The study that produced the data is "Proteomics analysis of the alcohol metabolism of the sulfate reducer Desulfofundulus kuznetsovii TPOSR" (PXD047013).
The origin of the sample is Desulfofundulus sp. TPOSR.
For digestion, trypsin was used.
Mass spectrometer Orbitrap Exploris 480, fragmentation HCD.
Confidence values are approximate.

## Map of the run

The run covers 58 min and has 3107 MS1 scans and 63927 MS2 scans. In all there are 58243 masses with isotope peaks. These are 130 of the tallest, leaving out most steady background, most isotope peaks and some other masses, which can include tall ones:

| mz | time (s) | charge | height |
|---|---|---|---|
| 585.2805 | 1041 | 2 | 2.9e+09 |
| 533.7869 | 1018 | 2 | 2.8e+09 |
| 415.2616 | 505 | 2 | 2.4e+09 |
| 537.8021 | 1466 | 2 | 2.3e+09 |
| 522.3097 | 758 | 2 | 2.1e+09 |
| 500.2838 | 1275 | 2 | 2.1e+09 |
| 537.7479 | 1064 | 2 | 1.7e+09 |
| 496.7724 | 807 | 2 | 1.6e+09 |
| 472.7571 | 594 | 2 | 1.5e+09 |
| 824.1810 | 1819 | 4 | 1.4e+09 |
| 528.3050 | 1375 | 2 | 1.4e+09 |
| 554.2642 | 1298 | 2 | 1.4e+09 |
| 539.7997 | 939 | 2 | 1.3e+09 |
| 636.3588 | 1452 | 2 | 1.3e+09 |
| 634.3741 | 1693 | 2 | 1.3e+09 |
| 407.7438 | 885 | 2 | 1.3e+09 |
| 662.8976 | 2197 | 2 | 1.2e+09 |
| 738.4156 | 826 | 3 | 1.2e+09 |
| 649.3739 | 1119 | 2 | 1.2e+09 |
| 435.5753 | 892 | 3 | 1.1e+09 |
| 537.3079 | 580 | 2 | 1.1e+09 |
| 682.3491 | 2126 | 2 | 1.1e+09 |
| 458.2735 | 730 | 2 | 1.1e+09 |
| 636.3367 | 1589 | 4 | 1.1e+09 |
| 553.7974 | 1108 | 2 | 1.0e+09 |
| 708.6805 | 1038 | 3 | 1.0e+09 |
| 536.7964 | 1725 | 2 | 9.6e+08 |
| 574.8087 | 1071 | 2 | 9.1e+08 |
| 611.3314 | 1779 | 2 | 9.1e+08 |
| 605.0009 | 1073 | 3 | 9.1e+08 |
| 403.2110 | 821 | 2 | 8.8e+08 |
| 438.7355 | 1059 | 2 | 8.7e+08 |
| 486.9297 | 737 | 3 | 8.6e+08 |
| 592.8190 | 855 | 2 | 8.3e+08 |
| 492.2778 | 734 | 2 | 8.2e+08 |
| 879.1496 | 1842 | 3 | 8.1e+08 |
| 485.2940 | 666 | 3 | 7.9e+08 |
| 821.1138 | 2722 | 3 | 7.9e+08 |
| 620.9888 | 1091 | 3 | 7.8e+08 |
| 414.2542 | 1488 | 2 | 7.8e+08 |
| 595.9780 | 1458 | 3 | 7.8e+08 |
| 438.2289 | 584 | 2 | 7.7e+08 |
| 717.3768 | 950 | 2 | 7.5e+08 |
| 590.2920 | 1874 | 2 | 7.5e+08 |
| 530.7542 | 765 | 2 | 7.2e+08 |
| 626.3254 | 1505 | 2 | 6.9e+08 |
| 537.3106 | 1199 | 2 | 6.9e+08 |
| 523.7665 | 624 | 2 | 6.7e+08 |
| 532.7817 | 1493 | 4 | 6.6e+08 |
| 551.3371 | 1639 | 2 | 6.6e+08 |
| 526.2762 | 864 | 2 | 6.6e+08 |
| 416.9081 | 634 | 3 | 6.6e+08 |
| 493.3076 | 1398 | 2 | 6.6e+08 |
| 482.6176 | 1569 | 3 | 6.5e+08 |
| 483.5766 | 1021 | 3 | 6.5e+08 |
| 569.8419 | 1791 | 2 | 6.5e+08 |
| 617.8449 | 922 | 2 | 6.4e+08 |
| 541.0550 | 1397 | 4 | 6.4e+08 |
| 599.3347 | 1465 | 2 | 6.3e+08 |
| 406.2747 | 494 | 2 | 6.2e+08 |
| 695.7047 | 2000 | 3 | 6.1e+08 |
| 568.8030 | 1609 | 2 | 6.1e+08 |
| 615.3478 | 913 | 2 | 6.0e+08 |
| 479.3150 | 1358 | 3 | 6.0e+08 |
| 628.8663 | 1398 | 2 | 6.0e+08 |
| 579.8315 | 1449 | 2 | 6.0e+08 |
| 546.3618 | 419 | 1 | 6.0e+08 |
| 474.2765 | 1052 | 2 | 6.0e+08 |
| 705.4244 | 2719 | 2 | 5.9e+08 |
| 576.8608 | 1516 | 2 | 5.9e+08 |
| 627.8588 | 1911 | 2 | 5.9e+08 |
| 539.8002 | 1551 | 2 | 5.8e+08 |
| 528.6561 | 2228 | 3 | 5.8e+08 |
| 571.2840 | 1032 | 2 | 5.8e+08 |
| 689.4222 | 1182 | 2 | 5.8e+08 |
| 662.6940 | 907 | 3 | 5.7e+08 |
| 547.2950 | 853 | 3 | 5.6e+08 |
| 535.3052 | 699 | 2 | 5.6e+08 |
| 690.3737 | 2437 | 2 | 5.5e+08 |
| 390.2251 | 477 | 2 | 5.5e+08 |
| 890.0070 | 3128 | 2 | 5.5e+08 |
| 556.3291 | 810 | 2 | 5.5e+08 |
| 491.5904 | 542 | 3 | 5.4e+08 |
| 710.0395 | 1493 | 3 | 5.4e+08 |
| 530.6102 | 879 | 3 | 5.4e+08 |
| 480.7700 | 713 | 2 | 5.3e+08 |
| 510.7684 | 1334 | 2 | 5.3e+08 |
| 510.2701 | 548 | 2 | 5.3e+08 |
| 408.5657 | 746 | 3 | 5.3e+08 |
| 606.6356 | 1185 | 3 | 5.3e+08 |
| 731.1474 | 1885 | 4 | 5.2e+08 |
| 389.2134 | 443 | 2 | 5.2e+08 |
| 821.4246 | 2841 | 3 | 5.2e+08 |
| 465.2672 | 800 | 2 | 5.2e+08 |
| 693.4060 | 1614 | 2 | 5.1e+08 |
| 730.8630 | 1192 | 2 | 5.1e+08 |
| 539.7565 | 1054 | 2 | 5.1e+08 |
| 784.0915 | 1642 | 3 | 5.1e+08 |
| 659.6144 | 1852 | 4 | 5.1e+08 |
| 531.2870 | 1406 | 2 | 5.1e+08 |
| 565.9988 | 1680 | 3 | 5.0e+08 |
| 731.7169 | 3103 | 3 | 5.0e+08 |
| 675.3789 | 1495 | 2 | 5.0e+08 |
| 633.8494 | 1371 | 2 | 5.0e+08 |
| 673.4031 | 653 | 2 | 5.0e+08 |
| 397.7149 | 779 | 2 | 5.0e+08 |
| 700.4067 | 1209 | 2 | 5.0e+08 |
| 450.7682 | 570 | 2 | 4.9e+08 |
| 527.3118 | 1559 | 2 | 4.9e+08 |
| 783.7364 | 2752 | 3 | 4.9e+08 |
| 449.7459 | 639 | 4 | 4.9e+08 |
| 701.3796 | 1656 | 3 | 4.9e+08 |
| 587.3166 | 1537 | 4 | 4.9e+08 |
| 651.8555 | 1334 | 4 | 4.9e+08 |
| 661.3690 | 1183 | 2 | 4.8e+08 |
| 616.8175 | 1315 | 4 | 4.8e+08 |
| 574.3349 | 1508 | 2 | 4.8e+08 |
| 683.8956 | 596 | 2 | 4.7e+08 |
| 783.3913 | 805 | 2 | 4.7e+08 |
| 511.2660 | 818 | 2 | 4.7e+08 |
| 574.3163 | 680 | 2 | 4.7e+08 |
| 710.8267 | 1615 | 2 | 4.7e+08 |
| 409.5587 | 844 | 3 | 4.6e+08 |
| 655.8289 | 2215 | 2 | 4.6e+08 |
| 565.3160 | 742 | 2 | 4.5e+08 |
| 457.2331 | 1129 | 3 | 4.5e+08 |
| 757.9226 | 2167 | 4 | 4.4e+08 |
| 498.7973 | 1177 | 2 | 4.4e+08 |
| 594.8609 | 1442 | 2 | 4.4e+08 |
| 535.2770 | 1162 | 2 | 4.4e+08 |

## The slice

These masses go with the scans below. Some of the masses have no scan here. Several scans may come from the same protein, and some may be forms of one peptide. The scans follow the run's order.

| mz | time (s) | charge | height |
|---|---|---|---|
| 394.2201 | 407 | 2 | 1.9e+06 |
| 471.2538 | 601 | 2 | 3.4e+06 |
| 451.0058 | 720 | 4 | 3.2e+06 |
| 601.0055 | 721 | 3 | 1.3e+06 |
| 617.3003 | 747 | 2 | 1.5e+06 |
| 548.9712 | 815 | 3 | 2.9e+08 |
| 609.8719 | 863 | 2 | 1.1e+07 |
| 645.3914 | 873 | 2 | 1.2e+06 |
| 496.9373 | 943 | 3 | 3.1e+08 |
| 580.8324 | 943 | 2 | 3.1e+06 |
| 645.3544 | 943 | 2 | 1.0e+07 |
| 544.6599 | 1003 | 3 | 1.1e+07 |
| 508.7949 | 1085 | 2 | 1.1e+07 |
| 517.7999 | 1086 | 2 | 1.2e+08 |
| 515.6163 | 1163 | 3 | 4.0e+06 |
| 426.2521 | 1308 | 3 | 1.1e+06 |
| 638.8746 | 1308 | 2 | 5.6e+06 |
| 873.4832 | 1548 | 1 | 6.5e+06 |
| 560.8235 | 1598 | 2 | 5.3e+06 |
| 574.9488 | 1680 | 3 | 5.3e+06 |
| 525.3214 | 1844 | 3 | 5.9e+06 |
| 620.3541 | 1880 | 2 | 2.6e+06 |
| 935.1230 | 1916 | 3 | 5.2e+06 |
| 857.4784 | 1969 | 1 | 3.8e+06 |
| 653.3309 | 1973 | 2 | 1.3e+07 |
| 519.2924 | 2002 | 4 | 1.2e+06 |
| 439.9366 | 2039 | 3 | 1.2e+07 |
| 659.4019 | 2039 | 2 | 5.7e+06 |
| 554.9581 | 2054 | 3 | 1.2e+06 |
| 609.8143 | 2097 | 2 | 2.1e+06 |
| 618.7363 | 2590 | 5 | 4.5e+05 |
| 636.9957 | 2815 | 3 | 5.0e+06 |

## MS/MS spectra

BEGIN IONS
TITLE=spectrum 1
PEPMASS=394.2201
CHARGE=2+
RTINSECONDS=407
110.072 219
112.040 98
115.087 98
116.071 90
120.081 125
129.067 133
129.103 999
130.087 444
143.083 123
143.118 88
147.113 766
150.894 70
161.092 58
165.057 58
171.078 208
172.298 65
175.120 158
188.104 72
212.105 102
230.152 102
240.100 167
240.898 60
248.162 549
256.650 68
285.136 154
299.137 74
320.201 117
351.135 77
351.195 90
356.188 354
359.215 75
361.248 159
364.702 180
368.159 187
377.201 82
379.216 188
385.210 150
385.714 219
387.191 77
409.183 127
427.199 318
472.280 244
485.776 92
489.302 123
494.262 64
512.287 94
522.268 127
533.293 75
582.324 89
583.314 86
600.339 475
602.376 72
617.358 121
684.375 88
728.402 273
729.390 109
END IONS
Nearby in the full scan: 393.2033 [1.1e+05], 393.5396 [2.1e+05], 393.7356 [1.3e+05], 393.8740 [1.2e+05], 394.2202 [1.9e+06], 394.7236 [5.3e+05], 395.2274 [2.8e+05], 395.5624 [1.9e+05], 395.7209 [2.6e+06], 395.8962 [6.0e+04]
Matched peaks:
y1-H2O 129.103
y1-NH3 130.087
a2 143.083
y1 147.113
b2 171.078
internal-T(-h2o)Q 212.105
y2-H2O 230.152
y2 248.162
b3 299.137
y3 361.248
precursor-H2O++ 385.210
precursor-NH3++ 385.714
b4-H2O 409.183
b4 427.199
y4-NH3 472.280
y4 489.302
b5-H2O 522.268
y5-NH3 600.339
y5 617.358
Possible identities:
#1 ST(-h2o)QQITK 50%
#2 S(-h2o)TQQITK 40%

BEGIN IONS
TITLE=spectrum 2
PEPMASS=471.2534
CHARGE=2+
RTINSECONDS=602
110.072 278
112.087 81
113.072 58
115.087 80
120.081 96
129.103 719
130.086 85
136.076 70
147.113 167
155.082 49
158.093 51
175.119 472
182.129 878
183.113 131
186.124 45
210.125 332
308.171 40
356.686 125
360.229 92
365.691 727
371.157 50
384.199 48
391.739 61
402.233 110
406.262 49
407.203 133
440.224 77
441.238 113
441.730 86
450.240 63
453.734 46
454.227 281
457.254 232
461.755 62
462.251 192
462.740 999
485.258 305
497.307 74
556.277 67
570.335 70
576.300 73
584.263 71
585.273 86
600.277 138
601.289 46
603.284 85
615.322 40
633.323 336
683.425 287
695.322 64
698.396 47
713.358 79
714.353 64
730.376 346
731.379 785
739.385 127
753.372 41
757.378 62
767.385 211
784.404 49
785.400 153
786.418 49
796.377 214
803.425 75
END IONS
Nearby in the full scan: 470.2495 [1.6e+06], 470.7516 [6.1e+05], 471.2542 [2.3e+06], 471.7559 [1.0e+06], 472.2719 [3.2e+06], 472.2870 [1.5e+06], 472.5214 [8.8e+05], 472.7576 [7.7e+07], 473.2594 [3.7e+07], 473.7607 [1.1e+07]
Matched peaks:
imm. R-NH3 112.087
imm. F 120.081
imm. Y 136.076
y1-NH3 158.093
y1 175.119
b2 186.124
b6++ 384.199
y6++ 407.203
b4-NH3 440.224
b4 457.254
precursor-H2O++ 462.251
precursor-NH3++ 462.740
y3 485.258
y4 600.277
b5-NH3 603.284
a6 739.385
b6 767.385
y6-NH3 796.377
Possible identities:
#1 KGRDYFR 98%

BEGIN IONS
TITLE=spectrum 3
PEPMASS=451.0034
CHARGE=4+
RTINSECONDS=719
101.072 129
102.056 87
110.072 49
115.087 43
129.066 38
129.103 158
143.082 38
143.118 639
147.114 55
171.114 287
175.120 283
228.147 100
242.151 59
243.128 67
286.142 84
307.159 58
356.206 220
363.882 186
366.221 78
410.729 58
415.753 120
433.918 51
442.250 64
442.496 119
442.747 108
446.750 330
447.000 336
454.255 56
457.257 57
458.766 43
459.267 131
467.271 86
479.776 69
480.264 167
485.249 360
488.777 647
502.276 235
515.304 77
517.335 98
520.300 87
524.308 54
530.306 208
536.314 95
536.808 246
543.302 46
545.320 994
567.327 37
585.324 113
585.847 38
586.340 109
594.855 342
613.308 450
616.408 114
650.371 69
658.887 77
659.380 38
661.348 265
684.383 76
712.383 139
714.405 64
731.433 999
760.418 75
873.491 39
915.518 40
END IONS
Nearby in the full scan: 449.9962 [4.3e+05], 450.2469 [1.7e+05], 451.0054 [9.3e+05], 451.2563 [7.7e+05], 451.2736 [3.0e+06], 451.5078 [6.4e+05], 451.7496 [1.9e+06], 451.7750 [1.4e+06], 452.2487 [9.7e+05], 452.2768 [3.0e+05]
Matched peaks:
imm. Q 101.072
imm. E 102.056
y1 175.120
b2 228.147
b4++ 243.128
b5++ 307.159
b3 356.206
y9+++ 363.882
precursor-NH3++++ 446.750
precursor-NH3++++ isotope 447.000
a4 457.257
y8-H2O++ 479.776
y8-NH3++ 480.264
b4 485.249
y8++ 488.777
y9-H2O++ 536.314
y9-NH3++ 536.808
y9++ 545.320
y10-H2O++ 585.847
y10-NH3++ 586.340
y10++ 594.855
b5 613.308
y11-NH3++ 650.371
y11++ 658.887
a6 684.383
b6 712.383
y12-H2O++ 714.405
Possible identities:
#1 RAQEQVLSARPYARR 90%
Probably co-isolated: AVDVEKIK, charge 2, m/z 451.27; its peaks: y1 147.114, b2 171.114, b3 286.142, y4 517.335, y5 616.408, y6 731.433

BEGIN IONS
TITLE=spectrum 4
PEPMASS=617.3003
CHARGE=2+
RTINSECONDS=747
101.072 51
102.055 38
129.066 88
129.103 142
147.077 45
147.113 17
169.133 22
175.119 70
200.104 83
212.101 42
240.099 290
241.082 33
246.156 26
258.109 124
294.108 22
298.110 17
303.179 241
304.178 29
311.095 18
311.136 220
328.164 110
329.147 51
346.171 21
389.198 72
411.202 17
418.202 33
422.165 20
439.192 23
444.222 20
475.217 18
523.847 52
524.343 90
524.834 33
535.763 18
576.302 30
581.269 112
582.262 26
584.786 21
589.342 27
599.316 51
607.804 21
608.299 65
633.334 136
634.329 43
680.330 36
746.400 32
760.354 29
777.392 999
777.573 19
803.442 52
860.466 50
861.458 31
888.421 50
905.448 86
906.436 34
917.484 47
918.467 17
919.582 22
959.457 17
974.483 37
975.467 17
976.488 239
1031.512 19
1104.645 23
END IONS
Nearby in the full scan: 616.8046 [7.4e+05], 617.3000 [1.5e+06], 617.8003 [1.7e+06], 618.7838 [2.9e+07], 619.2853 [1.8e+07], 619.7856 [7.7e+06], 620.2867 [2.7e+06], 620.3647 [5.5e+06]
Matched peaks:
imm. Q 101.072
a1 102.055
y1 175.119
internal-QA 200.104
b2-H2O 240.099
b2-NH3 241.082
b2 258.109
y2 303.179
b3-H2O 311.136
internal-QAQ 328.164
b3 329.147
y6++ 389.198
y3 418.202
b4-H2O 439.192
y7-H2O++ 444.222
internal-PVYD 475.217
y4 581.269
precursor-H2O++ 608.299
y5 680.330
y6 777.392
y7-NH3 888.421
y7 905.448
y8-NH3 959.457
y8 976.488
Possible identities:
#1 EQAQPVYDQR 99%

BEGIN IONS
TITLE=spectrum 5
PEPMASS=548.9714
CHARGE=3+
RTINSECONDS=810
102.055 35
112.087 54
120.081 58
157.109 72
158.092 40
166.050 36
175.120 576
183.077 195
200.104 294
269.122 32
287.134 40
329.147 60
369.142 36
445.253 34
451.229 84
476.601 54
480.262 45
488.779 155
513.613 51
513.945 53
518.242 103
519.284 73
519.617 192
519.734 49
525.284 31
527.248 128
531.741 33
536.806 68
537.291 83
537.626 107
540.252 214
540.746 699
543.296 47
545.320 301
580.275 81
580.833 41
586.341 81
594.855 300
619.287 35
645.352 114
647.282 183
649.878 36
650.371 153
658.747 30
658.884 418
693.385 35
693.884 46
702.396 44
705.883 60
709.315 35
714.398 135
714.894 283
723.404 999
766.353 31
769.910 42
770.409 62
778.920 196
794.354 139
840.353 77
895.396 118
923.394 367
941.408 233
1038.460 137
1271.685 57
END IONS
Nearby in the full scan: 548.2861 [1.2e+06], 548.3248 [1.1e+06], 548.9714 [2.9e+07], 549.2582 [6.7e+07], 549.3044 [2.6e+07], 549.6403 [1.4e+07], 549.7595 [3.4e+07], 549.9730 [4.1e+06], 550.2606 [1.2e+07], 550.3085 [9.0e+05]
Relative to scan 3, this peptide measures about 156.09 Da lighter. Recurring here: that scan's y1, y8++, y9++, y10++ and y11++.
Matched peaks:
imm. E 102.055
imm. R-NH3 112.087
y1-H2O 157.109
y1-NH3 158.092
y1 175.120
b2-NH3 183.077
b2 200.104
b3 329.147
y8-NH3++ 480.262
y8++ 488.779
y9-NH3++ 536.806
precursor-NH3+++ 543.296
y9++ 545.320
y10-NH3++ 586.341
y10++ 594.855
y5-NH3 645.352
y11-H2O++ 649.878
y11-NH3++ 650.371
y11++ 658.884
y12-H2O++ 714.398
y12-NH3++ 714.894
y12++ 723.404
y13-NH3++ 778.920
Possible identities:
#1 AQEQVLSARPYARR 99%
Probably co-isolated: RTMEEFER, charge 2, m/z 549.26; its peaks: y3 451.229, b4 518.242, y4 580.275, b5 647.282, y5 709.315, b6 794.354, y6 840.353, b7 923.394, y7 941.408

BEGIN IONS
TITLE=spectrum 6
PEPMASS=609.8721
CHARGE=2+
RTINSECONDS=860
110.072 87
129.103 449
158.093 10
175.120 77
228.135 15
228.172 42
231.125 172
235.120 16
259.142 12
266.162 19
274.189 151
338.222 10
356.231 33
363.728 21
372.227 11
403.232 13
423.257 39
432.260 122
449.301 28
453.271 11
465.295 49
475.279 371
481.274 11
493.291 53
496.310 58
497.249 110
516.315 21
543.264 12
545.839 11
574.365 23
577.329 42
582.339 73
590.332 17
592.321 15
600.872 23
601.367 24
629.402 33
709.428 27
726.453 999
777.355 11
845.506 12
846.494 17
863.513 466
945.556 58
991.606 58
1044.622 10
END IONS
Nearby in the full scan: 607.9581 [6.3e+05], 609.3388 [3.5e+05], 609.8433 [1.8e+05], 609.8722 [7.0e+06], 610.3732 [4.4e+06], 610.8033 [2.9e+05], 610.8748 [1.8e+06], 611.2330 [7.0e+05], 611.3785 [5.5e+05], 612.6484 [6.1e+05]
Matched peaks:
imm. H 110.072
y1-NH3 158.093
y1 175.120
b3 228.135
internal-VK 228.172
internal-HP 235.120
internal-KH 266.162
y2 274.189
b4-H2O 338.222
b4 356.231
y6++ 363.728
y3 403.232
y7-H2O++ 423.257
y7++ 432.260
internal-PLLE 453.271
a5 465.295
b5-H2O 475.279
b5 493.291
y8++ 496.310
y4 516.315
y9++ 545.839
precursor-H2O++ 600.872
y5 629.402
y6-NH3 709.428
y6 726.453
y7-H2O 845.506
y7-NH3 846.494
y7 863.513
b9 945.556
y8 991.606
b10 1044.622
Possible identities:
#1 AGVKHPLLEVR 99%

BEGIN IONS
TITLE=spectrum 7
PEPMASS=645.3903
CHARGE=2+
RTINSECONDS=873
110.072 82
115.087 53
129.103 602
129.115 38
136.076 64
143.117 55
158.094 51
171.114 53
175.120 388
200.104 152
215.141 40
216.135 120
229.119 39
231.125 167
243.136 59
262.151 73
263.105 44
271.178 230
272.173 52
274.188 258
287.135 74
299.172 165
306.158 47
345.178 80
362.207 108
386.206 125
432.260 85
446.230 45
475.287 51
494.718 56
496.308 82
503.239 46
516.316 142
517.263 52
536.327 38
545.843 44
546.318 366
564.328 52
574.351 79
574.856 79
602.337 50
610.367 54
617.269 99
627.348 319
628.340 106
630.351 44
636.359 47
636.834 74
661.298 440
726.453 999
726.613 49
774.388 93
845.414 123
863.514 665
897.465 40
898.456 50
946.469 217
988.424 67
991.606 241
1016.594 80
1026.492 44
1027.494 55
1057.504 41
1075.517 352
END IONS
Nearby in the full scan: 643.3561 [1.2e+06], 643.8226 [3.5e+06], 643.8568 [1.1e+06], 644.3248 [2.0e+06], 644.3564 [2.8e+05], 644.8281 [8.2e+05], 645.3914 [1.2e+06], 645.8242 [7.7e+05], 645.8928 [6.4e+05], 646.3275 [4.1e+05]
Relative to scan 6, the neutral mass is about 71.04 Da heavier. Recurring here: scan 6's y2, y4, y6, y7, y7++, y8, y8++ and y9++. Moved by the same mass: that scan's b3 to 299.172 (b4 here), b5 to 564.328 (b6 here), b9 to 1016.594 (b10 here).
Matched peaks:
imm. H 110.072
a2 115.087
imm. R 129.115
y1-NH3 158.094
y1 175.120
b3 200.104
internal-LE-CO 215.141
internal-EV 229.119
internal-LE 243.136
a4 271.178
y2 274.188
b4 299.172
y3-NH3 386.206
y7++ 432.260
y8++ 496.308
y4 516.316
y9++ 545.843
b6-H2O 546.318
b6 564.328
y10++ 574.351
y10++ isotope 574.856
y6 726.453
y7 863.514
y8 991.606
b10 1016.594
Possible identities:
#1 AAGVKHPLLEVR 99%

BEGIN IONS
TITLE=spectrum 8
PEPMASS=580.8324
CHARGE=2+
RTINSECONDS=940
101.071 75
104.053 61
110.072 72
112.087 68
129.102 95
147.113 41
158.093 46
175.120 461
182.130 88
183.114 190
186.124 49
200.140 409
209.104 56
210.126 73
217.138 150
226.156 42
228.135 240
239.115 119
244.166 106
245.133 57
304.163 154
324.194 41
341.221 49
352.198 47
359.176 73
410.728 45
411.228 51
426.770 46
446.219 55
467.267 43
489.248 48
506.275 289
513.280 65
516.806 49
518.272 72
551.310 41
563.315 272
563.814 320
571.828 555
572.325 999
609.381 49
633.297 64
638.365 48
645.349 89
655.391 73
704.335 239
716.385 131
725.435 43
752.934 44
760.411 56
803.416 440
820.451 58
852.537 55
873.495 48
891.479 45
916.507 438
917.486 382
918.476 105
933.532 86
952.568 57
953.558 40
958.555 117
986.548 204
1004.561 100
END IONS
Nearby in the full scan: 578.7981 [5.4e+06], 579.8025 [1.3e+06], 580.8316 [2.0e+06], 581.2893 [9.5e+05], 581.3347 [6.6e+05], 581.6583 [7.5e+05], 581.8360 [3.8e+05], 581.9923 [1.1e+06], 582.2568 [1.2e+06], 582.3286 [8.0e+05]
Matched peaks:
a1 101.071
imm. R-NH3 112.087
y1-NH3 158.093
y1 175.120
a2 200.140
b2-H2O 210.126
b2 228.135
b3-NH3 324.194
b3 341.221
y7++ 410.728
b4-NH3 411.228
y8++ 467.267
y4-NH3 489.248
y4 506.275
y9++ 516.806
precursor-H2O++ 571.828
precursor-NH3++ 572.325
b6-NH3 638.365
y5-NH3 645.349
b6 655.391
y6-NH3 716.385
y7-NH3 803.416
y7 820.451
y8-NH3 916.507
y8 933.532
a9 958.555
b9 986.548
Possible identities:
#1 QVLSARPYAR 99%

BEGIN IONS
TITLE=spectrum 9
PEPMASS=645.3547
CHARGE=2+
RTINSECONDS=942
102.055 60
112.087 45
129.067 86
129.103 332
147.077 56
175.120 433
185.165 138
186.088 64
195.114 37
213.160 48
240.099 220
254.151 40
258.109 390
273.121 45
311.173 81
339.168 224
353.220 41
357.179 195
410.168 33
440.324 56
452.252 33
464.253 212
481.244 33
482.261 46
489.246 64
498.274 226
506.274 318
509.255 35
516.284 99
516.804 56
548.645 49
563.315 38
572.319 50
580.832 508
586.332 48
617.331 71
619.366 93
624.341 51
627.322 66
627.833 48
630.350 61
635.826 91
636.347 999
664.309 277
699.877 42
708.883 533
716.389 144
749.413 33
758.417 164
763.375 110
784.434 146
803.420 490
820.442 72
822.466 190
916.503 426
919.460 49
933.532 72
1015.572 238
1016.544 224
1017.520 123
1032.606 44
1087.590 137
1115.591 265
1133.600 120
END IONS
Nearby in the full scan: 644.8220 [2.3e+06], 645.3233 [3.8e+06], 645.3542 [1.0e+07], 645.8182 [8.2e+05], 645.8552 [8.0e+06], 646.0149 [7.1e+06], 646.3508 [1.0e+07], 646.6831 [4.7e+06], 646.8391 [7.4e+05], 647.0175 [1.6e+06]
Against scan 8, the neutral mass is about 129.04 Da heavier. The two peak together, so the shorter may have broken off the longer in the ion source. Recurring here: that scan's y1, y4, y7, y8 and y9++. Shifted by that mass: scan 8's b2 to 357.179 (b3 here), b6 to 784.434 (b7 here), b9 to 1115.591 (b10 here).
Matched peaks:
a1 102.055
imm. R-NH3 112.087
y1 175.120
internal-VL-CO 185.165
internal-VL 213.160
b2-H2O 240.099
b2 258.109
b3-H2O 339.168
b3 357.179
b4-H2O 452.252
y4-NH3 489.246
y4 506.274
y9++ 516.804
y10-NH3++ 572.319
y10++ 580.832
precursor-H2O++ 636.347
y6-NH3 716.389
b7 784.434
y7-NH3 803.420
y7 820.442
y8-NH3 916.503
y8 933.532
y9-NH3 1015.572
y9 1032.606
a10 1087.590
b10 1115.591
Possible identities:
#1 EQVLSARPYAR 99%

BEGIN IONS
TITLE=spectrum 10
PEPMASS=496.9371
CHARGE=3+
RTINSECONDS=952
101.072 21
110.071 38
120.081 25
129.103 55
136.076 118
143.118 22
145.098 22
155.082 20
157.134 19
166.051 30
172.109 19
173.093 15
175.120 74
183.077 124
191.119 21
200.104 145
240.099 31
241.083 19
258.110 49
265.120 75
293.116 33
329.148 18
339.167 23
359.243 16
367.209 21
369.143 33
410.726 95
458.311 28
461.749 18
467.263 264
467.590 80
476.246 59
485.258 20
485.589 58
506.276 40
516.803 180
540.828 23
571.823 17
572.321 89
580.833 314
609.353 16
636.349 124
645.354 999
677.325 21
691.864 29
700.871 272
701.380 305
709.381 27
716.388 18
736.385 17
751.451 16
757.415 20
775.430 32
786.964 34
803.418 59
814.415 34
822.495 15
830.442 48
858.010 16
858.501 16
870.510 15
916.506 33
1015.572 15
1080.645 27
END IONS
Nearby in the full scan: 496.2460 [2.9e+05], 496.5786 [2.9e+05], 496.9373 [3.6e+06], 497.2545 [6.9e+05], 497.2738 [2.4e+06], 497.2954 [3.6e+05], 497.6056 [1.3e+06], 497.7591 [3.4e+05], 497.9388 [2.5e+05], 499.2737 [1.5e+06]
Compared with scan 5, this peptide measures about 156.10 Da lighter. Recurring here: that scan's b2, b3 and y1. Shifted by that mass, divided by the ion's charge: scan 5's y8++ to 410.726 (y7++ here), y9++ to 467.263 (y8++ here), y10++ to 516.803 (y9++ here), y11++ to 580.833 (y10++ here), y12++ to 645.354 (y11++ here).
Matched peaks:
imm. Q 101.072
imm. Y 136.076
a2 172.109
y1 175.120
b2-NH3 183.077
b2 200.104
internal-QE-H2O 240.099
internal-QE 258.110
b3 329.148
y6++ 367.209
y7++ 410.726
y8++ 467.263
y4 506.276
y9++ 516.803
y10-H2O++ 571.823
y10-NH3++ 572.321
y10++ 580.833
y11-H2O++ 636.349
y11++ 645.354
y12-NH3++ 700.871
y12++ 709.381
y6-NH3 716.388
y7-NH3 803.418
y8-NH3 916.506
y9-NH3 1015.572
Possible identities:
#1 AQEQVLSARPYAR 99%

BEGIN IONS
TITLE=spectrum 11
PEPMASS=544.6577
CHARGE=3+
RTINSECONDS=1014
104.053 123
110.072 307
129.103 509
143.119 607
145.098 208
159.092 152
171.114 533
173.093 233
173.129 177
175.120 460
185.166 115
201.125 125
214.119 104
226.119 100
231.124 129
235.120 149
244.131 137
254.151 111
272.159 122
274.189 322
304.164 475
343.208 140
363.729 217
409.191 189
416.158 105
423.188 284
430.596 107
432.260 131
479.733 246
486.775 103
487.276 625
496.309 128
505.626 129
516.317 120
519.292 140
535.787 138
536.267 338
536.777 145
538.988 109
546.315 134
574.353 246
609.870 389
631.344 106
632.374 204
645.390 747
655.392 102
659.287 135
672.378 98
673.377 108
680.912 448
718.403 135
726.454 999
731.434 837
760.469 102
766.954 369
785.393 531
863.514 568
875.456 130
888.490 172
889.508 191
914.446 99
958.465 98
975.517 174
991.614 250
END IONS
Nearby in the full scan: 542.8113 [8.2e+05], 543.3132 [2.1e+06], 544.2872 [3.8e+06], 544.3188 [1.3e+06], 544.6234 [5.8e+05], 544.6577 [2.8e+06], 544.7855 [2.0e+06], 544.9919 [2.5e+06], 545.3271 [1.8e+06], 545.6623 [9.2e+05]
Relative to scan 7, this peptide measures about 342.19 Da heavier. Shared peaks include scan 7's y2, y4, y6, y7, y7++, y8, y8++ and y10++.
Matched peaks:
imm. H 110.072
a2 143.119
internal-AT-CO 145.098
b2 171.114
internal-AT 173.093
y1 175.120
internal-AAA 214.119
internal-ATA-H2O 226.119
internal-HP 235.120
internal-ATA 244.131
b3-H2O 254.151
b3 272.159
y2 274.189
y6++ 363.729
y7++ 432.260
y8++ 496.309
y4 516.317
precursor-NH3+++ 538.988
y10++ 574.353
y11++ 609.870
y12++ 645.390
y13++ 680.912
y6 726.454
y14++ 731.434
y15++ 766.954
y7 863.514
y8 991.614
Possible identities:
#1 VATAAAGVKHPLLEVR 90%

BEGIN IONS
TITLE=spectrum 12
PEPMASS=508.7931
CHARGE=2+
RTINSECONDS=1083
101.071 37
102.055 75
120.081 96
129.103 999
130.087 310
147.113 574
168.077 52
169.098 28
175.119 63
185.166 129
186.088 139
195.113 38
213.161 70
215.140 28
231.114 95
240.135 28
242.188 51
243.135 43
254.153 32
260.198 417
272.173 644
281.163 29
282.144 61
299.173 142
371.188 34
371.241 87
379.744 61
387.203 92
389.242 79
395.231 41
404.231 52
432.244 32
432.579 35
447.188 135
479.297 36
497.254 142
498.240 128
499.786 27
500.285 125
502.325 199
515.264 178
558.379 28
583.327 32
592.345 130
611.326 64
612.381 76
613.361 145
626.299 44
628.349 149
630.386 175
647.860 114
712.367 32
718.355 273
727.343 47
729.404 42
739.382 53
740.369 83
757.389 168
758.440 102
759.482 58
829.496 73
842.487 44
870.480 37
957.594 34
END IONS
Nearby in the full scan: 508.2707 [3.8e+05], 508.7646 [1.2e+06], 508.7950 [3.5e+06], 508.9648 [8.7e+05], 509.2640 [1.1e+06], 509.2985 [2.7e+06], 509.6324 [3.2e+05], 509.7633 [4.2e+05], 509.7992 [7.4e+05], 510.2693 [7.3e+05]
Matched peaks:
imm. Q 101.071
imm. E 102.055
imm. F 120.081
y1-H2O 129.103
y1-NH3 130.087
y1 147.113
internal-LE-CO 215.140
a2 231.114
y2-H2O 242.188
internal-LE 243.135
y2 260.198
y6++ 379.744
b3 387.203
y3 389.242
internal-FKQ 404.231
b4-H2O 497.254
b4-NH3 498.240
precursor-H2O++ 499.786
precursor-NH3++ 500.285
y4 502.325
b4 515.264
b5-NH3 611.326
y5-H2O 612.381
y5-NH3 613.361
b5 628.349
y5 630.386
b6-H2O 739.382
b6-NH3 740.369
b6 757.389
a7 842.487
b7 870.480
Possible identities:
#1 (pyro)-EFKQLEIK 75%
#2 something else 25%

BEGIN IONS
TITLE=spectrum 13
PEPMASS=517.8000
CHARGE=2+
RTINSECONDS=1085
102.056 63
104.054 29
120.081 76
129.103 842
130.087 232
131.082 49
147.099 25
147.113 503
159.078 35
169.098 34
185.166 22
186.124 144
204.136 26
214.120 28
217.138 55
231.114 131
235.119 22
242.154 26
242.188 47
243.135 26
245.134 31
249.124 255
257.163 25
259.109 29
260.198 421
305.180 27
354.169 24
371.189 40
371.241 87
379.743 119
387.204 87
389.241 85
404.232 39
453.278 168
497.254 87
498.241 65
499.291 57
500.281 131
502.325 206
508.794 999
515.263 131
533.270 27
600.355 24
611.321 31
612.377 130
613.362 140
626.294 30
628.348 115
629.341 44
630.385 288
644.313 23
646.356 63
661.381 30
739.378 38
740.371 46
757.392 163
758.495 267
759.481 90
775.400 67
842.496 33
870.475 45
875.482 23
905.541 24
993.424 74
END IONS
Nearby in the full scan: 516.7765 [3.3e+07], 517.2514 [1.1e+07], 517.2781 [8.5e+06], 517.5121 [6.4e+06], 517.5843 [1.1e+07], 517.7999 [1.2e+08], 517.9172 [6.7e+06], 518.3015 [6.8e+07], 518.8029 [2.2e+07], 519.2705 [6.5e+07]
Matched peaks:
a1 102.056
imm. F 120.081
y1-H2O 129.103
y1-NH3 130.087
y1 147.113
y2-H2O 242.188
internal-LE 243.135
a2 249.124
internal-KQ 257.163
b2-H2O 259.109
y2 260.198
y6++ 379.743
b3-H2O 387.204
y3 389.241
internal-FKQ 404.232
y7++ 453.278
internal-KQLE 499.291
y4 502.325
precursor-H2O++ 508.794
b4-H2O 515.263
b4 533.270
y5-H2O 612.377
y5-NH3 613.362
b5-H2O 628.348
y5 630.385
b5 646.356
b6-H2O 757.392
b6 775.400
b7-H2O 870.475
y7 905.541
Possible identities:
#1 EFKQLEIK 99%

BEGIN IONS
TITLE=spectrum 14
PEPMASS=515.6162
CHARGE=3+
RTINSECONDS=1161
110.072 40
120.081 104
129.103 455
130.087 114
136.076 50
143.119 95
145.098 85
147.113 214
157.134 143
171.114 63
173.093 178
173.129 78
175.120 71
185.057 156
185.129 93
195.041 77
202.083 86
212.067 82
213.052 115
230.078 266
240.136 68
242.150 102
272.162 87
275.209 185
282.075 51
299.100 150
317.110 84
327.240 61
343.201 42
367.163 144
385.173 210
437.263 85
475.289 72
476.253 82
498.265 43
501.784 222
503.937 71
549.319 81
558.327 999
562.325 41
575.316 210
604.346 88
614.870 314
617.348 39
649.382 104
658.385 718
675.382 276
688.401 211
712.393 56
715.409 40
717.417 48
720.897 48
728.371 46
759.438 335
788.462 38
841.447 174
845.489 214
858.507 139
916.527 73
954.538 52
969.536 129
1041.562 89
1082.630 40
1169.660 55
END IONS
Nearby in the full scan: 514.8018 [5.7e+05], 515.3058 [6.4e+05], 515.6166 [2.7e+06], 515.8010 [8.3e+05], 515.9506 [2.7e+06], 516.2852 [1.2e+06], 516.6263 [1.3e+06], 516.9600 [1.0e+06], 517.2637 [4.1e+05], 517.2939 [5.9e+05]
Matched peaks:
y1-H2O 129.103
y1-NH3 130.087
y1 147.113
a2 202.083
b2-H2O 212.067
b2-NH3 213.052
b2 230.078
y2 275.209
b3-H2O 299.100
b3 317.110
y7++ 437.263
y4 475.289
y8++ 501.784
y9-H2O++ 549.319
y9++ 558.327
y10++ 614.870
y11-H2O++ 649.382
y11++ 658.385
y12++ 715.409
y6 717.417
Possible identities:
#1 DNSILEREIAEKK 99%
Probably co-isolated: LAGIAQSTLR, charge 2, m/z 515.31; its peaks: y1 175.120, b2 185.129, b3 242.150, y5 604.346, y6 675.382, y7 788.462, y8 845.489, y9 916.527

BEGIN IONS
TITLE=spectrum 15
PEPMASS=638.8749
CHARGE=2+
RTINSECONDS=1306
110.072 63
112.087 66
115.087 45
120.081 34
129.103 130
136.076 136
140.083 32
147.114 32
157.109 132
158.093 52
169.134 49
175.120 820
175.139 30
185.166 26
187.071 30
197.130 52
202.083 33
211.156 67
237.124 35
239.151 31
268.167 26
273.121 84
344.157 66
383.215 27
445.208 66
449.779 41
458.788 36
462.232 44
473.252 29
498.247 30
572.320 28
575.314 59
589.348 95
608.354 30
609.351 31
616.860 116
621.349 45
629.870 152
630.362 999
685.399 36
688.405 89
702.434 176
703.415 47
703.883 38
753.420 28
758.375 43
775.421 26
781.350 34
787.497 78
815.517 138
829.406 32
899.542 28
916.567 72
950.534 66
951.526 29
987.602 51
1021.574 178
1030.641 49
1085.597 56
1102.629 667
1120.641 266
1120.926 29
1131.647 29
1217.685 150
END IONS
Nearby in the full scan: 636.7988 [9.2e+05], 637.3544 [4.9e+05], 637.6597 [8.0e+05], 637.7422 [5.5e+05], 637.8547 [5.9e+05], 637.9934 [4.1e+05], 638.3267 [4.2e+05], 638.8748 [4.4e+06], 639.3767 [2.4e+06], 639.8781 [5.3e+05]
Matched peaks:
imm. R-NH3 112.087
imm. Y 136.076
y1-H2O 157.109
y1-NH3 158.093
y1 175.120
internal-AD 187.071
b2-NH3 239.151
y2-NH3 273.121
y3-NH3 344.157
y4-NH3 445.208
b8-H2O++ 449.779
b8++ 458.788
y4 462.232
b4-NH3 473.252
b5-NH3 572.320
y5 575.314
b5 589.348
precursor-H2O++ 629.870
precursor-NH3++ 630.362
b6-NH3 685.399
y6 688.405
b6 702.434
b7 815.517
b8-NH3 899.542
b8 916.567
y8 950.534
b9 987.602
y9 1021.574
b10-NH3 1085.597
b10 1102.629
y10 1120.641
Possible identities:
#1 RVAYVLITADR 99%

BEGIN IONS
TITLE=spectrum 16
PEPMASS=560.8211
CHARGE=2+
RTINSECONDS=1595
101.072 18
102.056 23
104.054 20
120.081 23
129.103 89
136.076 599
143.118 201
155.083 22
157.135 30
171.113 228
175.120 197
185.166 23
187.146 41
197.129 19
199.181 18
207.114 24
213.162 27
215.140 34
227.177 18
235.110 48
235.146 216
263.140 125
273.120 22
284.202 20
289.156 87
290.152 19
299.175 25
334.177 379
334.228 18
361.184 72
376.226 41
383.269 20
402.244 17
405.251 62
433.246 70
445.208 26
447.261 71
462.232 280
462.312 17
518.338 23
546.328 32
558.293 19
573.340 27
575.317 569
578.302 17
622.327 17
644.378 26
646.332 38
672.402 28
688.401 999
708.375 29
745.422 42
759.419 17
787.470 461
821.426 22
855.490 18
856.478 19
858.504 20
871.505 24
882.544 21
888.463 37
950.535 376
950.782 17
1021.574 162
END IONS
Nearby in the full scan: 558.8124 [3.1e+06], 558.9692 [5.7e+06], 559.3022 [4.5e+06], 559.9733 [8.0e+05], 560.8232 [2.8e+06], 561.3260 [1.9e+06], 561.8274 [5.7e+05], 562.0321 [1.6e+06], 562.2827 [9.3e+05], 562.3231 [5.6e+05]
Relative to scan 15, the neutral mass is about 156.11 Da lighter. The peaks in common include that scan's y1, y4, y5, y6, y8 and y9. Moved by the same mass: scan 15's b5 to 433.246 (b4 here), b6 to 546.328 (b5 here).
Matched peaks:
imm. Y 136.076
a2 143.118
b2 171.113
y1 175.120
internal-VL-CO 185.166
internal-IT-CO 187.146
internal-IT-H2O 197.129
internal-LI-CO 199.181
internal-AY-CO 207.114
internal-VL 213.162
internal-IT 215.140
internal-LI 227.177
internal-AY 235.110
internal-YV-CO 235.146
internal-YV 263.140
y2-NH3 273.120
b3 334.177
y3 361.184
internal-YVL 376.226
a4 405.251
b4 433.246
y4-NH3 445.208
internal-AYVL 447.261
y4 462.232
a5 518.338
b5 546.328
y5-NH3 558.293
y5 575.317
y6 688.401
y7 787.470
y8 950.535
y9 1021.574
Possible identities:
#1 VAYVLITADR 65%
#2 VAYVIITADR 25%

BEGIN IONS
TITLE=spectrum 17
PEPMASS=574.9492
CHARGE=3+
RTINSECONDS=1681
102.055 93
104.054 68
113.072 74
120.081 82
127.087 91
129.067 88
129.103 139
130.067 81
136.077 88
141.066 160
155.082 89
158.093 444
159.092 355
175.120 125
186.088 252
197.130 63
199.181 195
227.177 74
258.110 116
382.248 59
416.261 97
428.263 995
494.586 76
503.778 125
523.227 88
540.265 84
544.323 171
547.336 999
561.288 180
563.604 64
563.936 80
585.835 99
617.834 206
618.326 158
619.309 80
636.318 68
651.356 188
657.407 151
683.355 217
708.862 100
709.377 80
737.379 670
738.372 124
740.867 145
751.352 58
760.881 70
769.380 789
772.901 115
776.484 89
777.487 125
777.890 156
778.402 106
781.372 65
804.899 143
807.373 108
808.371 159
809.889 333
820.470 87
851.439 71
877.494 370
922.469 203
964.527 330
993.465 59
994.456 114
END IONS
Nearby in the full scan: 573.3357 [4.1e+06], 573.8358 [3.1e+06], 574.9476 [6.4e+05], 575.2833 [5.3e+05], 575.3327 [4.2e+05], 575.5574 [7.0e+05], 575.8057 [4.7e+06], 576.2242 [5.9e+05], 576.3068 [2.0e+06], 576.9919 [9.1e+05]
Matched peaks:
imm. M 104.054
a2 158.093
y1 175.120
b2 186.088
y8++ 503.778
y4 523.227
y9++ 561.288
y10-CH4SO++ 585.835
y10++ 617.834
y5 636.318
y11-CH4SO++ 651.356
y11++ 683.355
y13-CH4SO++ 737.379
y12++ 740.867
y13++ 769.380
y14-CH4SO++ 772.901
y14++ 804.899
Possible identities:
#1 NAGDMIDRLTLSM(ox)NR 99%

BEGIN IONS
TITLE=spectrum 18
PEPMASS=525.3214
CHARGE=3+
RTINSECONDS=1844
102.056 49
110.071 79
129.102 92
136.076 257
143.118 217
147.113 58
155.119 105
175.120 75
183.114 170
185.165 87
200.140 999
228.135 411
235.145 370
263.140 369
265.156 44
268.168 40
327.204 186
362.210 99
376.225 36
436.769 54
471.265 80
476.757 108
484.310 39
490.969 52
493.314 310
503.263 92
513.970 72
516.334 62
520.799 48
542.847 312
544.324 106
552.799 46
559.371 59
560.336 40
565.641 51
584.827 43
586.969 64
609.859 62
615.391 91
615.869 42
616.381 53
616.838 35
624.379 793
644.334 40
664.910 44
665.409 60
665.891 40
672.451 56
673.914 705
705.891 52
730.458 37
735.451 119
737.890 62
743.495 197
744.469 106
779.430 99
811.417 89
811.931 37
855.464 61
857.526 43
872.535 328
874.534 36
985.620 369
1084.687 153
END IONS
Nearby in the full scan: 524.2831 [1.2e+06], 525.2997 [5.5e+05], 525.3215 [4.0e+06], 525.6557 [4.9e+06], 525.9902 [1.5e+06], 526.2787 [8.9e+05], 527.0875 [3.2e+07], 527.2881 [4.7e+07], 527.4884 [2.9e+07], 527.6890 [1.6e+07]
Matched peaks:
imm. E 102.056
y1-H2O 129.102
imm. Y 136.076
y1 147.113
a2 200.140
b2 228.135
internal-VY-CO 235.145
internal-VY 263.140
b3 327.204
internal-VYV 362.210
internal-LVY 376.225
y7++ 436.769
y8-H2O++ 484.310
y8++ 493.314
y9++ 542.847
y4 559.371
y10-NH3++ 615.869
y10++ 624.379
y11-H2O++ 664.910
y11-H2O++ isotope 665.409
y5 672.451
y11++ 673.914
y12++ 730.458
y6 743.495
y7 872.535
y8 985.620
y9 1084.687
Possible identities:
#1 NLVYVLEAIRKQK 99%

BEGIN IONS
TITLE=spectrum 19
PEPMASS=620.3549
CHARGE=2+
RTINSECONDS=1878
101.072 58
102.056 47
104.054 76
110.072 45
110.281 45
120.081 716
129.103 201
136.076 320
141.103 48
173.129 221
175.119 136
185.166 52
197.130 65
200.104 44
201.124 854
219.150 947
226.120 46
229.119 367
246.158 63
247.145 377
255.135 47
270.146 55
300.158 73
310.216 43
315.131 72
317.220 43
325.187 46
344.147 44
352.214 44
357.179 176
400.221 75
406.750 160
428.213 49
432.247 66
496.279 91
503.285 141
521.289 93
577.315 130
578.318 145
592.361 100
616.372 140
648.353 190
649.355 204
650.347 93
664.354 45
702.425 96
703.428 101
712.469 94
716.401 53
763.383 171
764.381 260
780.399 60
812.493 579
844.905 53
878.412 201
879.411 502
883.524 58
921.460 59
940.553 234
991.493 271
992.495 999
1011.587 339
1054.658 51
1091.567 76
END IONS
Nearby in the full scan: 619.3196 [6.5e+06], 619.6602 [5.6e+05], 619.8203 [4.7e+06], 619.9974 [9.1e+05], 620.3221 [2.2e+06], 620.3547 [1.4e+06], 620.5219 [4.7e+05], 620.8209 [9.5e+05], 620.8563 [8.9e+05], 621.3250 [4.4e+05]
Matched peaks:
y1-H2O 129.103
internal-AGA 200.104
a2 201.124
internal-GAP 226.120
b2 229.119
b3 300.158
internal-PVI 310.216
y3 317.220
internal-GAPV 325.187
b4 357.179
a5 400.221
y8++ 406.750
b5 428.213
y4 432.247
internal-PVIAD 496.279
y5 503.285
y6 616.372
y8 812.493
y9 883.524
y10 940.553
y11 1011.587
Possible identities:
#1 DIAGAPVIADLGK 99%

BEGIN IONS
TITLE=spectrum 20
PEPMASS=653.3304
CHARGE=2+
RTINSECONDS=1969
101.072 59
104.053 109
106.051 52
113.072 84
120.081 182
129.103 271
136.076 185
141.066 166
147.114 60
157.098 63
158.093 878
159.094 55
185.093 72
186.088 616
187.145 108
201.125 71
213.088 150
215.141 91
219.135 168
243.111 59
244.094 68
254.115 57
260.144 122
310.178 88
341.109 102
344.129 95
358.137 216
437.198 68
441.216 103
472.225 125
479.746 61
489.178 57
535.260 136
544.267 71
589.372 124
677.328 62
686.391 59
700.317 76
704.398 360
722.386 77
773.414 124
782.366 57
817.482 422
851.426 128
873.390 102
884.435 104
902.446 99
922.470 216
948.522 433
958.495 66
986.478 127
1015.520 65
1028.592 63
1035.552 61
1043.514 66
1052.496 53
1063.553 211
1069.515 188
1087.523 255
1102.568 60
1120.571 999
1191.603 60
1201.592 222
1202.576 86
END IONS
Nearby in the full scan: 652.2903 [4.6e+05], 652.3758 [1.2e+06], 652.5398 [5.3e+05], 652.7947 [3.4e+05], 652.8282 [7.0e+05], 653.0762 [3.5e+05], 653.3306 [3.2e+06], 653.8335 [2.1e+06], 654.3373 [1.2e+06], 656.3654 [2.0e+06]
Relative to scan 17, this peptide measures about 417.18 Da lighter. Recurring here: that scan's b2. Moved by the same mass: scan 17's y4 to 106.051 (y1 here), y5 to 219.135 (y2 here).
Matched peaks:
imm. M 104.053
y1 106.051
a2 158.093
a2 isotope 159.094
b2 186.088
internal-LT-CO 187.145
y2-H2O 201.125
internal-LT 215.141
y2 219.135
b3 243.111
internal-AGD 244.094
b4-NH3 341.109
b4 358.137
b8++ 437.198
b5 489.178
b10-H2O++ 535.260
b10++ 544.267
y5 589.372
y6-H2O 686.391
y6 704.398
y7 817.482
b8 873.390
y8 948.522
b9 986.478
y9 1063.553
b10-H2O 1069.515
b10 1087.523
y10-H2O 1102.568
y10 1120.571
y11 1191.603
Possible identities:
#1 NAGDMIDRLTLS 99%

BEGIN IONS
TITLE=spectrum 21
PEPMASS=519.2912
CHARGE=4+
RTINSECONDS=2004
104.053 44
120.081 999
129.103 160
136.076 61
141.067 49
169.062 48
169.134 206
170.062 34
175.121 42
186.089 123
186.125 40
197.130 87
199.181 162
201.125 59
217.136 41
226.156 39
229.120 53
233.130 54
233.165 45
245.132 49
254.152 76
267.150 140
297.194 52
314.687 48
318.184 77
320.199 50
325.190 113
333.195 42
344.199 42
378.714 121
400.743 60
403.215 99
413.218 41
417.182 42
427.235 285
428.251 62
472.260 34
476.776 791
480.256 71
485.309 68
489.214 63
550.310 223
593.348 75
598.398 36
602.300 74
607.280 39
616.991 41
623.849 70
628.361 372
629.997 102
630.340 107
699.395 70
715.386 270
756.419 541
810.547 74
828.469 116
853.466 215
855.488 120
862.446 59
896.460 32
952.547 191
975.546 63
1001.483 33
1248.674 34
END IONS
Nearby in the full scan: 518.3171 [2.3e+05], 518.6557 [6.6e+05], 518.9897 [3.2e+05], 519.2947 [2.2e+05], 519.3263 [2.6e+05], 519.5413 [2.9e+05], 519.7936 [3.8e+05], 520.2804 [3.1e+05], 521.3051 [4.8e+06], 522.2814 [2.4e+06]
Matched peaks:
imm. M 104.053
imm. F 120.081
internal-PV-CO 169.134
y1 175.121
internal-GK 186.125
internal-PV 197.130
a2 199.181
internal-ML-CO 217.136
b5-H2O++ 226.156
internal-ML 245.132
internal-PVG 254.152
internal-APK 297.194
y5++ 314.687
y9+++ 318.184
internal-PVGA 325.190
internal-FPV 344.199
y7++ 378.714
y3 403.215
internal-GDML 417.182
y8++ 428.251
y9++ 476.776
y10++ 550.310
y11++ 623.849
y5 628.361
y6 699.395
b7 715.386
y7 756.419
b8 828.469
y8 855.488
y9 952.547
b9 975.546
Possible identities:
#1 LLGKGDMLFFPVGAPKPMR 99%

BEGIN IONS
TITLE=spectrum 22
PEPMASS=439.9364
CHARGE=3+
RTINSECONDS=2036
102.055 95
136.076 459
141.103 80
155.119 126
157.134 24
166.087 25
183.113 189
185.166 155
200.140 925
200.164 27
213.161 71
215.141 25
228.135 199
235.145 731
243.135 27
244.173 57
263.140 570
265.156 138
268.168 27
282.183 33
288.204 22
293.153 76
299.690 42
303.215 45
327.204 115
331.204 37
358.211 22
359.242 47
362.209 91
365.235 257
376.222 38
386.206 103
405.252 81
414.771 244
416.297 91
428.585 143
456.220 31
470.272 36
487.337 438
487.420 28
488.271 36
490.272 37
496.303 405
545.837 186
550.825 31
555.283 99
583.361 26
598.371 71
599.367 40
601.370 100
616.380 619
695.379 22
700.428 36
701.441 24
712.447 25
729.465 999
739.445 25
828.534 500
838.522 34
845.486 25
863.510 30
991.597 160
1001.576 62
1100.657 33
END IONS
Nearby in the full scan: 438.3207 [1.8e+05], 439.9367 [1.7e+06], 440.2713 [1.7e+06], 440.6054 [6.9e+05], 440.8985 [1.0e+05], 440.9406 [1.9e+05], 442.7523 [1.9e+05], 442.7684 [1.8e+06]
Compared with scan 18, this peptide measures about 256.16 Da lighter. Shared peaks include scan 18's b2 and b3. Moved by the same mass: scan 18's y4 to 303.215 (y2 here), y5 to 416.297 (y3 here), y6 to 487.337 (y4 here), y7 to 616.380 (y5 here), y8 to 729.465 (y6 here).
Matched peaks:
imm. E 102.055
imm. Y 136.076
internal-LV-CO 185.166
a2 200.140
internal-LV 213.161
internal-LE-CO 215.141
b2 228.135
internal-VY-CO 235.145
internal-LE 243.135
y4++ 244.173
internal-VY 263.140
y5-H2O++ 299.690
y2 303.215
b3 327.204
y8+++ 331.204
internal-VYV 362.209
y6++ 365.235
internal-LVY 376.222
y7++ 414.771
y3 416.297
internal-EAIR 470.272
y4 487.337
b4 490.272
y8++ 496.303
y9++ 545.837
y5-H2O 598.371
y5 616.380
y6 729.465
y7 828.534
y8 991.597
Possible identities:
#1 NLVYVLEAIRK 99%

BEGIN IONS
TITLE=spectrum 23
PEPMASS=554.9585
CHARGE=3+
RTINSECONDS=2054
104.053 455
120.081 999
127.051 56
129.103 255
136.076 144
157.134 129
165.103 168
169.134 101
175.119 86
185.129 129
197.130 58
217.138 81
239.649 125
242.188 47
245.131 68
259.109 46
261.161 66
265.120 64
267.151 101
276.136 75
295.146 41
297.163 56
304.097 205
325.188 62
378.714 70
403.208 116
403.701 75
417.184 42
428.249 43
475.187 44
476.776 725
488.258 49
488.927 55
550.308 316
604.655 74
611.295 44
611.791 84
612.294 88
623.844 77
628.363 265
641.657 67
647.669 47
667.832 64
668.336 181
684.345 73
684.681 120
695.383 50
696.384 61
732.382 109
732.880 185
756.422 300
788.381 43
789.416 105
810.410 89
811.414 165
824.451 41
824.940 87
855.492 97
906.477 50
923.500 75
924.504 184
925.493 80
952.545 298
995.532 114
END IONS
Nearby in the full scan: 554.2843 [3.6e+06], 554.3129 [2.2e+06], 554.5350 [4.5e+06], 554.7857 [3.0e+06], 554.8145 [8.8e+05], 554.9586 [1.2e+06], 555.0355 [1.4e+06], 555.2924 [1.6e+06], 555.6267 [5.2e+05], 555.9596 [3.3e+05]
Relative to scan 21, the neutral mass is about 411.28 Da lighter. The peaks in common include that scan's y7, y7++, y8, y8++, y9, y9++, y10++ and y11++. Moved by the same mass: scan 21's b7 to 304.097 (b3 here), b8 to 417.184 (b4 here).
Matched peaks:
imm. M 104.053
imm. F 120.081
internal-PV-CO 169.134
y1 175.119
internal-PV 197.130
internal-ML-CO 217.138
internal-ML 245.131
internal-LF 261.161
internal-FF-CO 267.151
internal-FF 295.146
b3 304.097
internal-PVGA 325.188
y7++ 378.714
b4 417.184
y8++ 428.249
y9++ 476.776
y10++ 550.308
y11++ 623.844
y5 628.363
y7 756.422
y8 855.492
y9 952.545
Possible identities:
#1 GDMLFFPVGAPKPMR 99%

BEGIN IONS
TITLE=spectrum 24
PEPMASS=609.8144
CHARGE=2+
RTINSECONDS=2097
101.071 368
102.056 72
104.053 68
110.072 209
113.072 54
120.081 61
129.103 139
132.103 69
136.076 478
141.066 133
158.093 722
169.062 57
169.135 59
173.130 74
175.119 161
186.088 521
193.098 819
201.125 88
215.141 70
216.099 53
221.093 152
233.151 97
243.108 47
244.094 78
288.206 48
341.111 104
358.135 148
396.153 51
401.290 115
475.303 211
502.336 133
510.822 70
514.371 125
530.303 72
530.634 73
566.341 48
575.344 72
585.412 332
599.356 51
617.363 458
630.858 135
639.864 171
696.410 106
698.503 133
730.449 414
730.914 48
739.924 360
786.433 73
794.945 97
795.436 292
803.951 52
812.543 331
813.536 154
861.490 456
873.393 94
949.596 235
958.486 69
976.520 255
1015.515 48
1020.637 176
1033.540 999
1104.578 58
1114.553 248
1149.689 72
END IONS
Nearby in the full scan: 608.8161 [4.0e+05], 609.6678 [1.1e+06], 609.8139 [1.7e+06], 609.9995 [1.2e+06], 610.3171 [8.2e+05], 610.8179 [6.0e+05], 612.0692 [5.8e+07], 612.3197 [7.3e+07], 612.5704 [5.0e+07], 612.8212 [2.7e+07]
Relative to scan 20, the neutral mass is about 87.03 Da lighter. Shared peaks include that scan's b2, b3, b4 and b8. Moved by the same mass: scan 20's y2 to 132.103 (y1 here), y5 to 502.336 (y4 here), y6 to 617.363 (y5 here), y7 to 730.449 (y6 here), y8 to 861.490 (y7 here).
Matched peaks:
imm. M 104.053
y1 132.103
a2 158.093
b2-NH3 169.062
b2 186.088
y2-H2O 215.141
y2 233.151
b3 243.108
internal-AGD 244.094
b4-NH3 341.111
b4 358.135
y4 502.336
y5-H2O 599.356
y5 617.363
y6 730.449
y7 861.490
b8 873.393
y8 976.520
y9 1033.540
y10 1104.578
Possible identities:
#1 NAGDMIDRLTL 99%

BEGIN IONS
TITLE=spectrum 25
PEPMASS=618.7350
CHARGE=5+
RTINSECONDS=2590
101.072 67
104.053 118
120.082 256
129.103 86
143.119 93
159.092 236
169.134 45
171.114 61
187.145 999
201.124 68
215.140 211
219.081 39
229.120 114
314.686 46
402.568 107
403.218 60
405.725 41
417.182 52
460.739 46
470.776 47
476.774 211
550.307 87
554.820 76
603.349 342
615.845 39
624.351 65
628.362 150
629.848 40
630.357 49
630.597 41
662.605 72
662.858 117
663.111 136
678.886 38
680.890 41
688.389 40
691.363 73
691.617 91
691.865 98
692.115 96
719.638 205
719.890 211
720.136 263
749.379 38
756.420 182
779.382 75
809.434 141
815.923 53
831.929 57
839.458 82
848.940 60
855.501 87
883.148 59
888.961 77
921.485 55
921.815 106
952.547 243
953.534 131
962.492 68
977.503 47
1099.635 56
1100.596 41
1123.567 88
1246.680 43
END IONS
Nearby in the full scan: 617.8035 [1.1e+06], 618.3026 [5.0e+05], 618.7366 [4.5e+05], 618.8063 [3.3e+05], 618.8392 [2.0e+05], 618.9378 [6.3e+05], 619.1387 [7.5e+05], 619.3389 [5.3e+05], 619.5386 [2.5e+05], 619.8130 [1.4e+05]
Relative to scan 21, the neutral mass is about 1015.50 Da heavier. Shared peaks include scan 21's y3, y5, y5++, y7, y8, y9, y9++ and y10++.
Matched peaks:
imm. M 104.053
imm. F 120.082
internal-LG-CO 143.119
internal-LG 171.114
a2 187.145
internal-LD-CO 201.124
b2 215.140
internal-LD 229.120
y5++ 314.686
y3 403.218
internal-LDMG 417.182
y9++ 476.774
y10++ 550.307
y5 628.362
y7 756.420
y15++ 831.929
y24+++ 839.458
y8 855.501
y25+++ 883.148
y26+++ 921.485
y26+++ isotope 921.815
y9 952.547
y11 1246.680
Possible identities:
#1 TILDMGGAEKLLGKGDMLFFPVGAPKPMR 90%

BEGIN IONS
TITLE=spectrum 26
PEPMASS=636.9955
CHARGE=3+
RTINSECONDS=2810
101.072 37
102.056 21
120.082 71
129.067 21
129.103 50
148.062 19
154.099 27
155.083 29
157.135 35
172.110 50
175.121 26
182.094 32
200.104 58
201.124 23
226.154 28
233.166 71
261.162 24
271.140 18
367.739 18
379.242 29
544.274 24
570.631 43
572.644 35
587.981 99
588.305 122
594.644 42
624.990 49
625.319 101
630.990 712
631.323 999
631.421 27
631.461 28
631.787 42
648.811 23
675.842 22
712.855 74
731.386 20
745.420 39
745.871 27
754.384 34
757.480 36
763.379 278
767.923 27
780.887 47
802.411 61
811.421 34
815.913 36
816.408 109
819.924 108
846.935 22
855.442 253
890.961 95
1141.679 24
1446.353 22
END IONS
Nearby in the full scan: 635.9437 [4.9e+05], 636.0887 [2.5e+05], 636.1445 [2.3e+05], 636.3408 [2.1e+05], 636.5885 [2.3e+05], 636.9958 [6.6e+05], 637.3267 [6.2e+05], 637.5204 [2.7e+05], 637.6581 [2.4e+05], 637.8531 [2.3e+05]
Matched peaks:
a1 101.072
imm. E 102.056
internal-GA 129.067
y1 148.062
a2 172.110
b2-H2O 182.094
b2 200.104
internal-IS 201.124
b3 271.140
y17+++ 570.631
y7 588.305
precursor-H2O+++ 630.990
precursor-NH3+++ 631.323
y14++ 712.855
y15-H2O++ 754.384
y15++ 763.379
b16-NH3++ 780.887
y16-NH3++ 811.421
b17-H2O++ 815.913
b17-NH3++ 816.408
y16++ 819.924
y17-NH3++ 846.935
y17++ 855.442
y18++ 890.961
Possible identities:
#1 QAAITKEISEIVGGAAALE plus a calcium ion in place of two protons (+37.947 Da), site not determined 40%
#2 something else 60%

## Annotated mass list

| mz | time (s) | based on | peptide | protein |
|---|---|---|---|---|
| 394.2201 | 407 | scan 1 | ST(-h2o)QQITK (site uncertain) | atpG |
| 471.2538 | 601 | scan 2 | KGRDYFR | atpG |
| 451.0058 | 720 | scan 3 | RAQEQVLSARPYARR | atpG |
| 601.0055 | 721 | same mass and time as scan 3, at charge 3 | RAQEQVLSARPYARR | atpG |
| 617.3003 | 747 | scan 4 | EQAQPVYDQR | DNA segregation ATPase FtsK/SpoIIIE, S-DNA-T family (A0A1M6BB59) |
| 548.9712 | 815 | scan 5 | AQEQVLSARPYARR | atpG |
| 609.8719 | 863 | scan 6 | AGVKHPLLEVR | atpG |
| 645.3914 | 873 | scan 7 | AAGVKHPLLEVR | atpG |
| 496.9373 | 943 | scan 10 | AQEQVLSARPYAR | atpG |
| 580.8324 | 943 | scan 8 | QVLSARPYAR | atpG |
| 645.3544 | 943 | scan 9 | EQVLSARPYAR | atpG |
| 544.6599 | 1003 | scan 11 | VATAAAGVKHPLLEVR | atpG |
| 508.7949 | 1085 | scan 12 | (pyro)-EFKQLEIK (uncertain) | rplJ, if the peptide is right |
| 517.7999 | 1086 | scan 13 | EFKQLEIK | rplJ |
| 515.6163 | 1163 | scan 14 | DNSILEREIAEKK | DNA segregation ATPase FtsK/SpoIIIE, S-DNA-T family (A0A1M6BB59) |
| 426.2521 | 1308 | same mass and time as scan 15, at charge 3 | RVAYVLITADR | atpG |
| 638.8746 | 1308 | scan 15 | RVAYVLITADR | atpG |
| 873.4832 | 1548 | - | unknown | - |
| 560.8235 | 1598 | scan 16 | VAYVLITADR (I or L uncertain) | atpG |
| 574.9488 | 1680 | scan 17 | NAGDMIDRLTLSM(ox)NR | atpG |
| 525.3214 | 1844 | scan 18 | NLVYVLEAIRKQK | rplJ |
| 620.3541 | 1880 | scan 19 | DIAGAPVIADLGK | DNA segregation ATPase FtsK/SpoIIIE, S-DNA-T family (A0A1M6BB59) |
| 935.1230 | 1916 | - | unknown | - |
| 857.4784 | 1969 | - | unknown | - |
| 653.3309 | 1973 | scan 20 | NAGDMIDRLTLS | atpG |
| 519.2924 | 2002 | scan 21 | LLGKGDMLFFPVGAPKPMR | DNA segregation ATPase FtsK/SpoIIIE, S-DNA-T family (A0A1M6BB59) |
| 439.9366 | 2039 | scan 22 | NLVYVLEAIRK | rplJ |
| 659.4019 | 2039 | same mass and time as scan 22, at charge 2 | NLVYVLEAIRK | rplJ |
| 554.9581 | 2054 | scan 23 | GDMLFFPVGAPKPMR | DNA segregation ATPase FtsK/SpoIIIE, S-DNA-T family (A0A1M6BB59) |
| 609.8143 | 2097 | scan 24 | NAGDMIDRLTL | atpG |
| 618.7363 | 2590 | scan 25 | TILDMGGAEKLLGKGDMLFFPVGAPKPMR | DNA segregation ATPase FtsK/SpoIIIE, S-DNA-T family (A0A1M6BB59) |
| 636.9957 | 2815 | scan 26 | QAAITKEISEIVGGAAALE and a calcium ion in place of two protons (+37.947 Da), position not fixed by the fragments (only a guess) | atpG, if the peptide is right |

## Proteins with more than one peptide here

- Scans 1, 2, 3, 5, 6, 7, 8, 9, 10, 11, 15, 16, 17, 20 and 24: 15 peptides of ATP synthase gamma chain (atpG, A0A1M6HNZ6, Desulfofundulus thermosubterraneus). These scans cover residues 16-22, 34-48, 56-71, 75-85, 118-124 and 253-267 of its 288 residues. Scan 26 may belong here too.
- Scans 4, 14, 19, 21, 23 and 25: 6 peptides of DNA segregation ATPase FtsK/SpoIIIE, S-DNA-T family (SAMN02745219_00374, A0A1M6BB59, Desulfofundulus thermosubterraneus). These scans cover residues 276-288, 394-406, 609-637 and 657-666 of its 756 residues.
- Scans 13, 18 and 22: 3 peptides of Large ribosomal subunit protein uL10 (rplJ, A0A1M6LZF4, Desulfofundulus thermosubterraneus). These scans cover residues 101-108 and 159-171 of its 177 residues. Scan 12 may belong here too.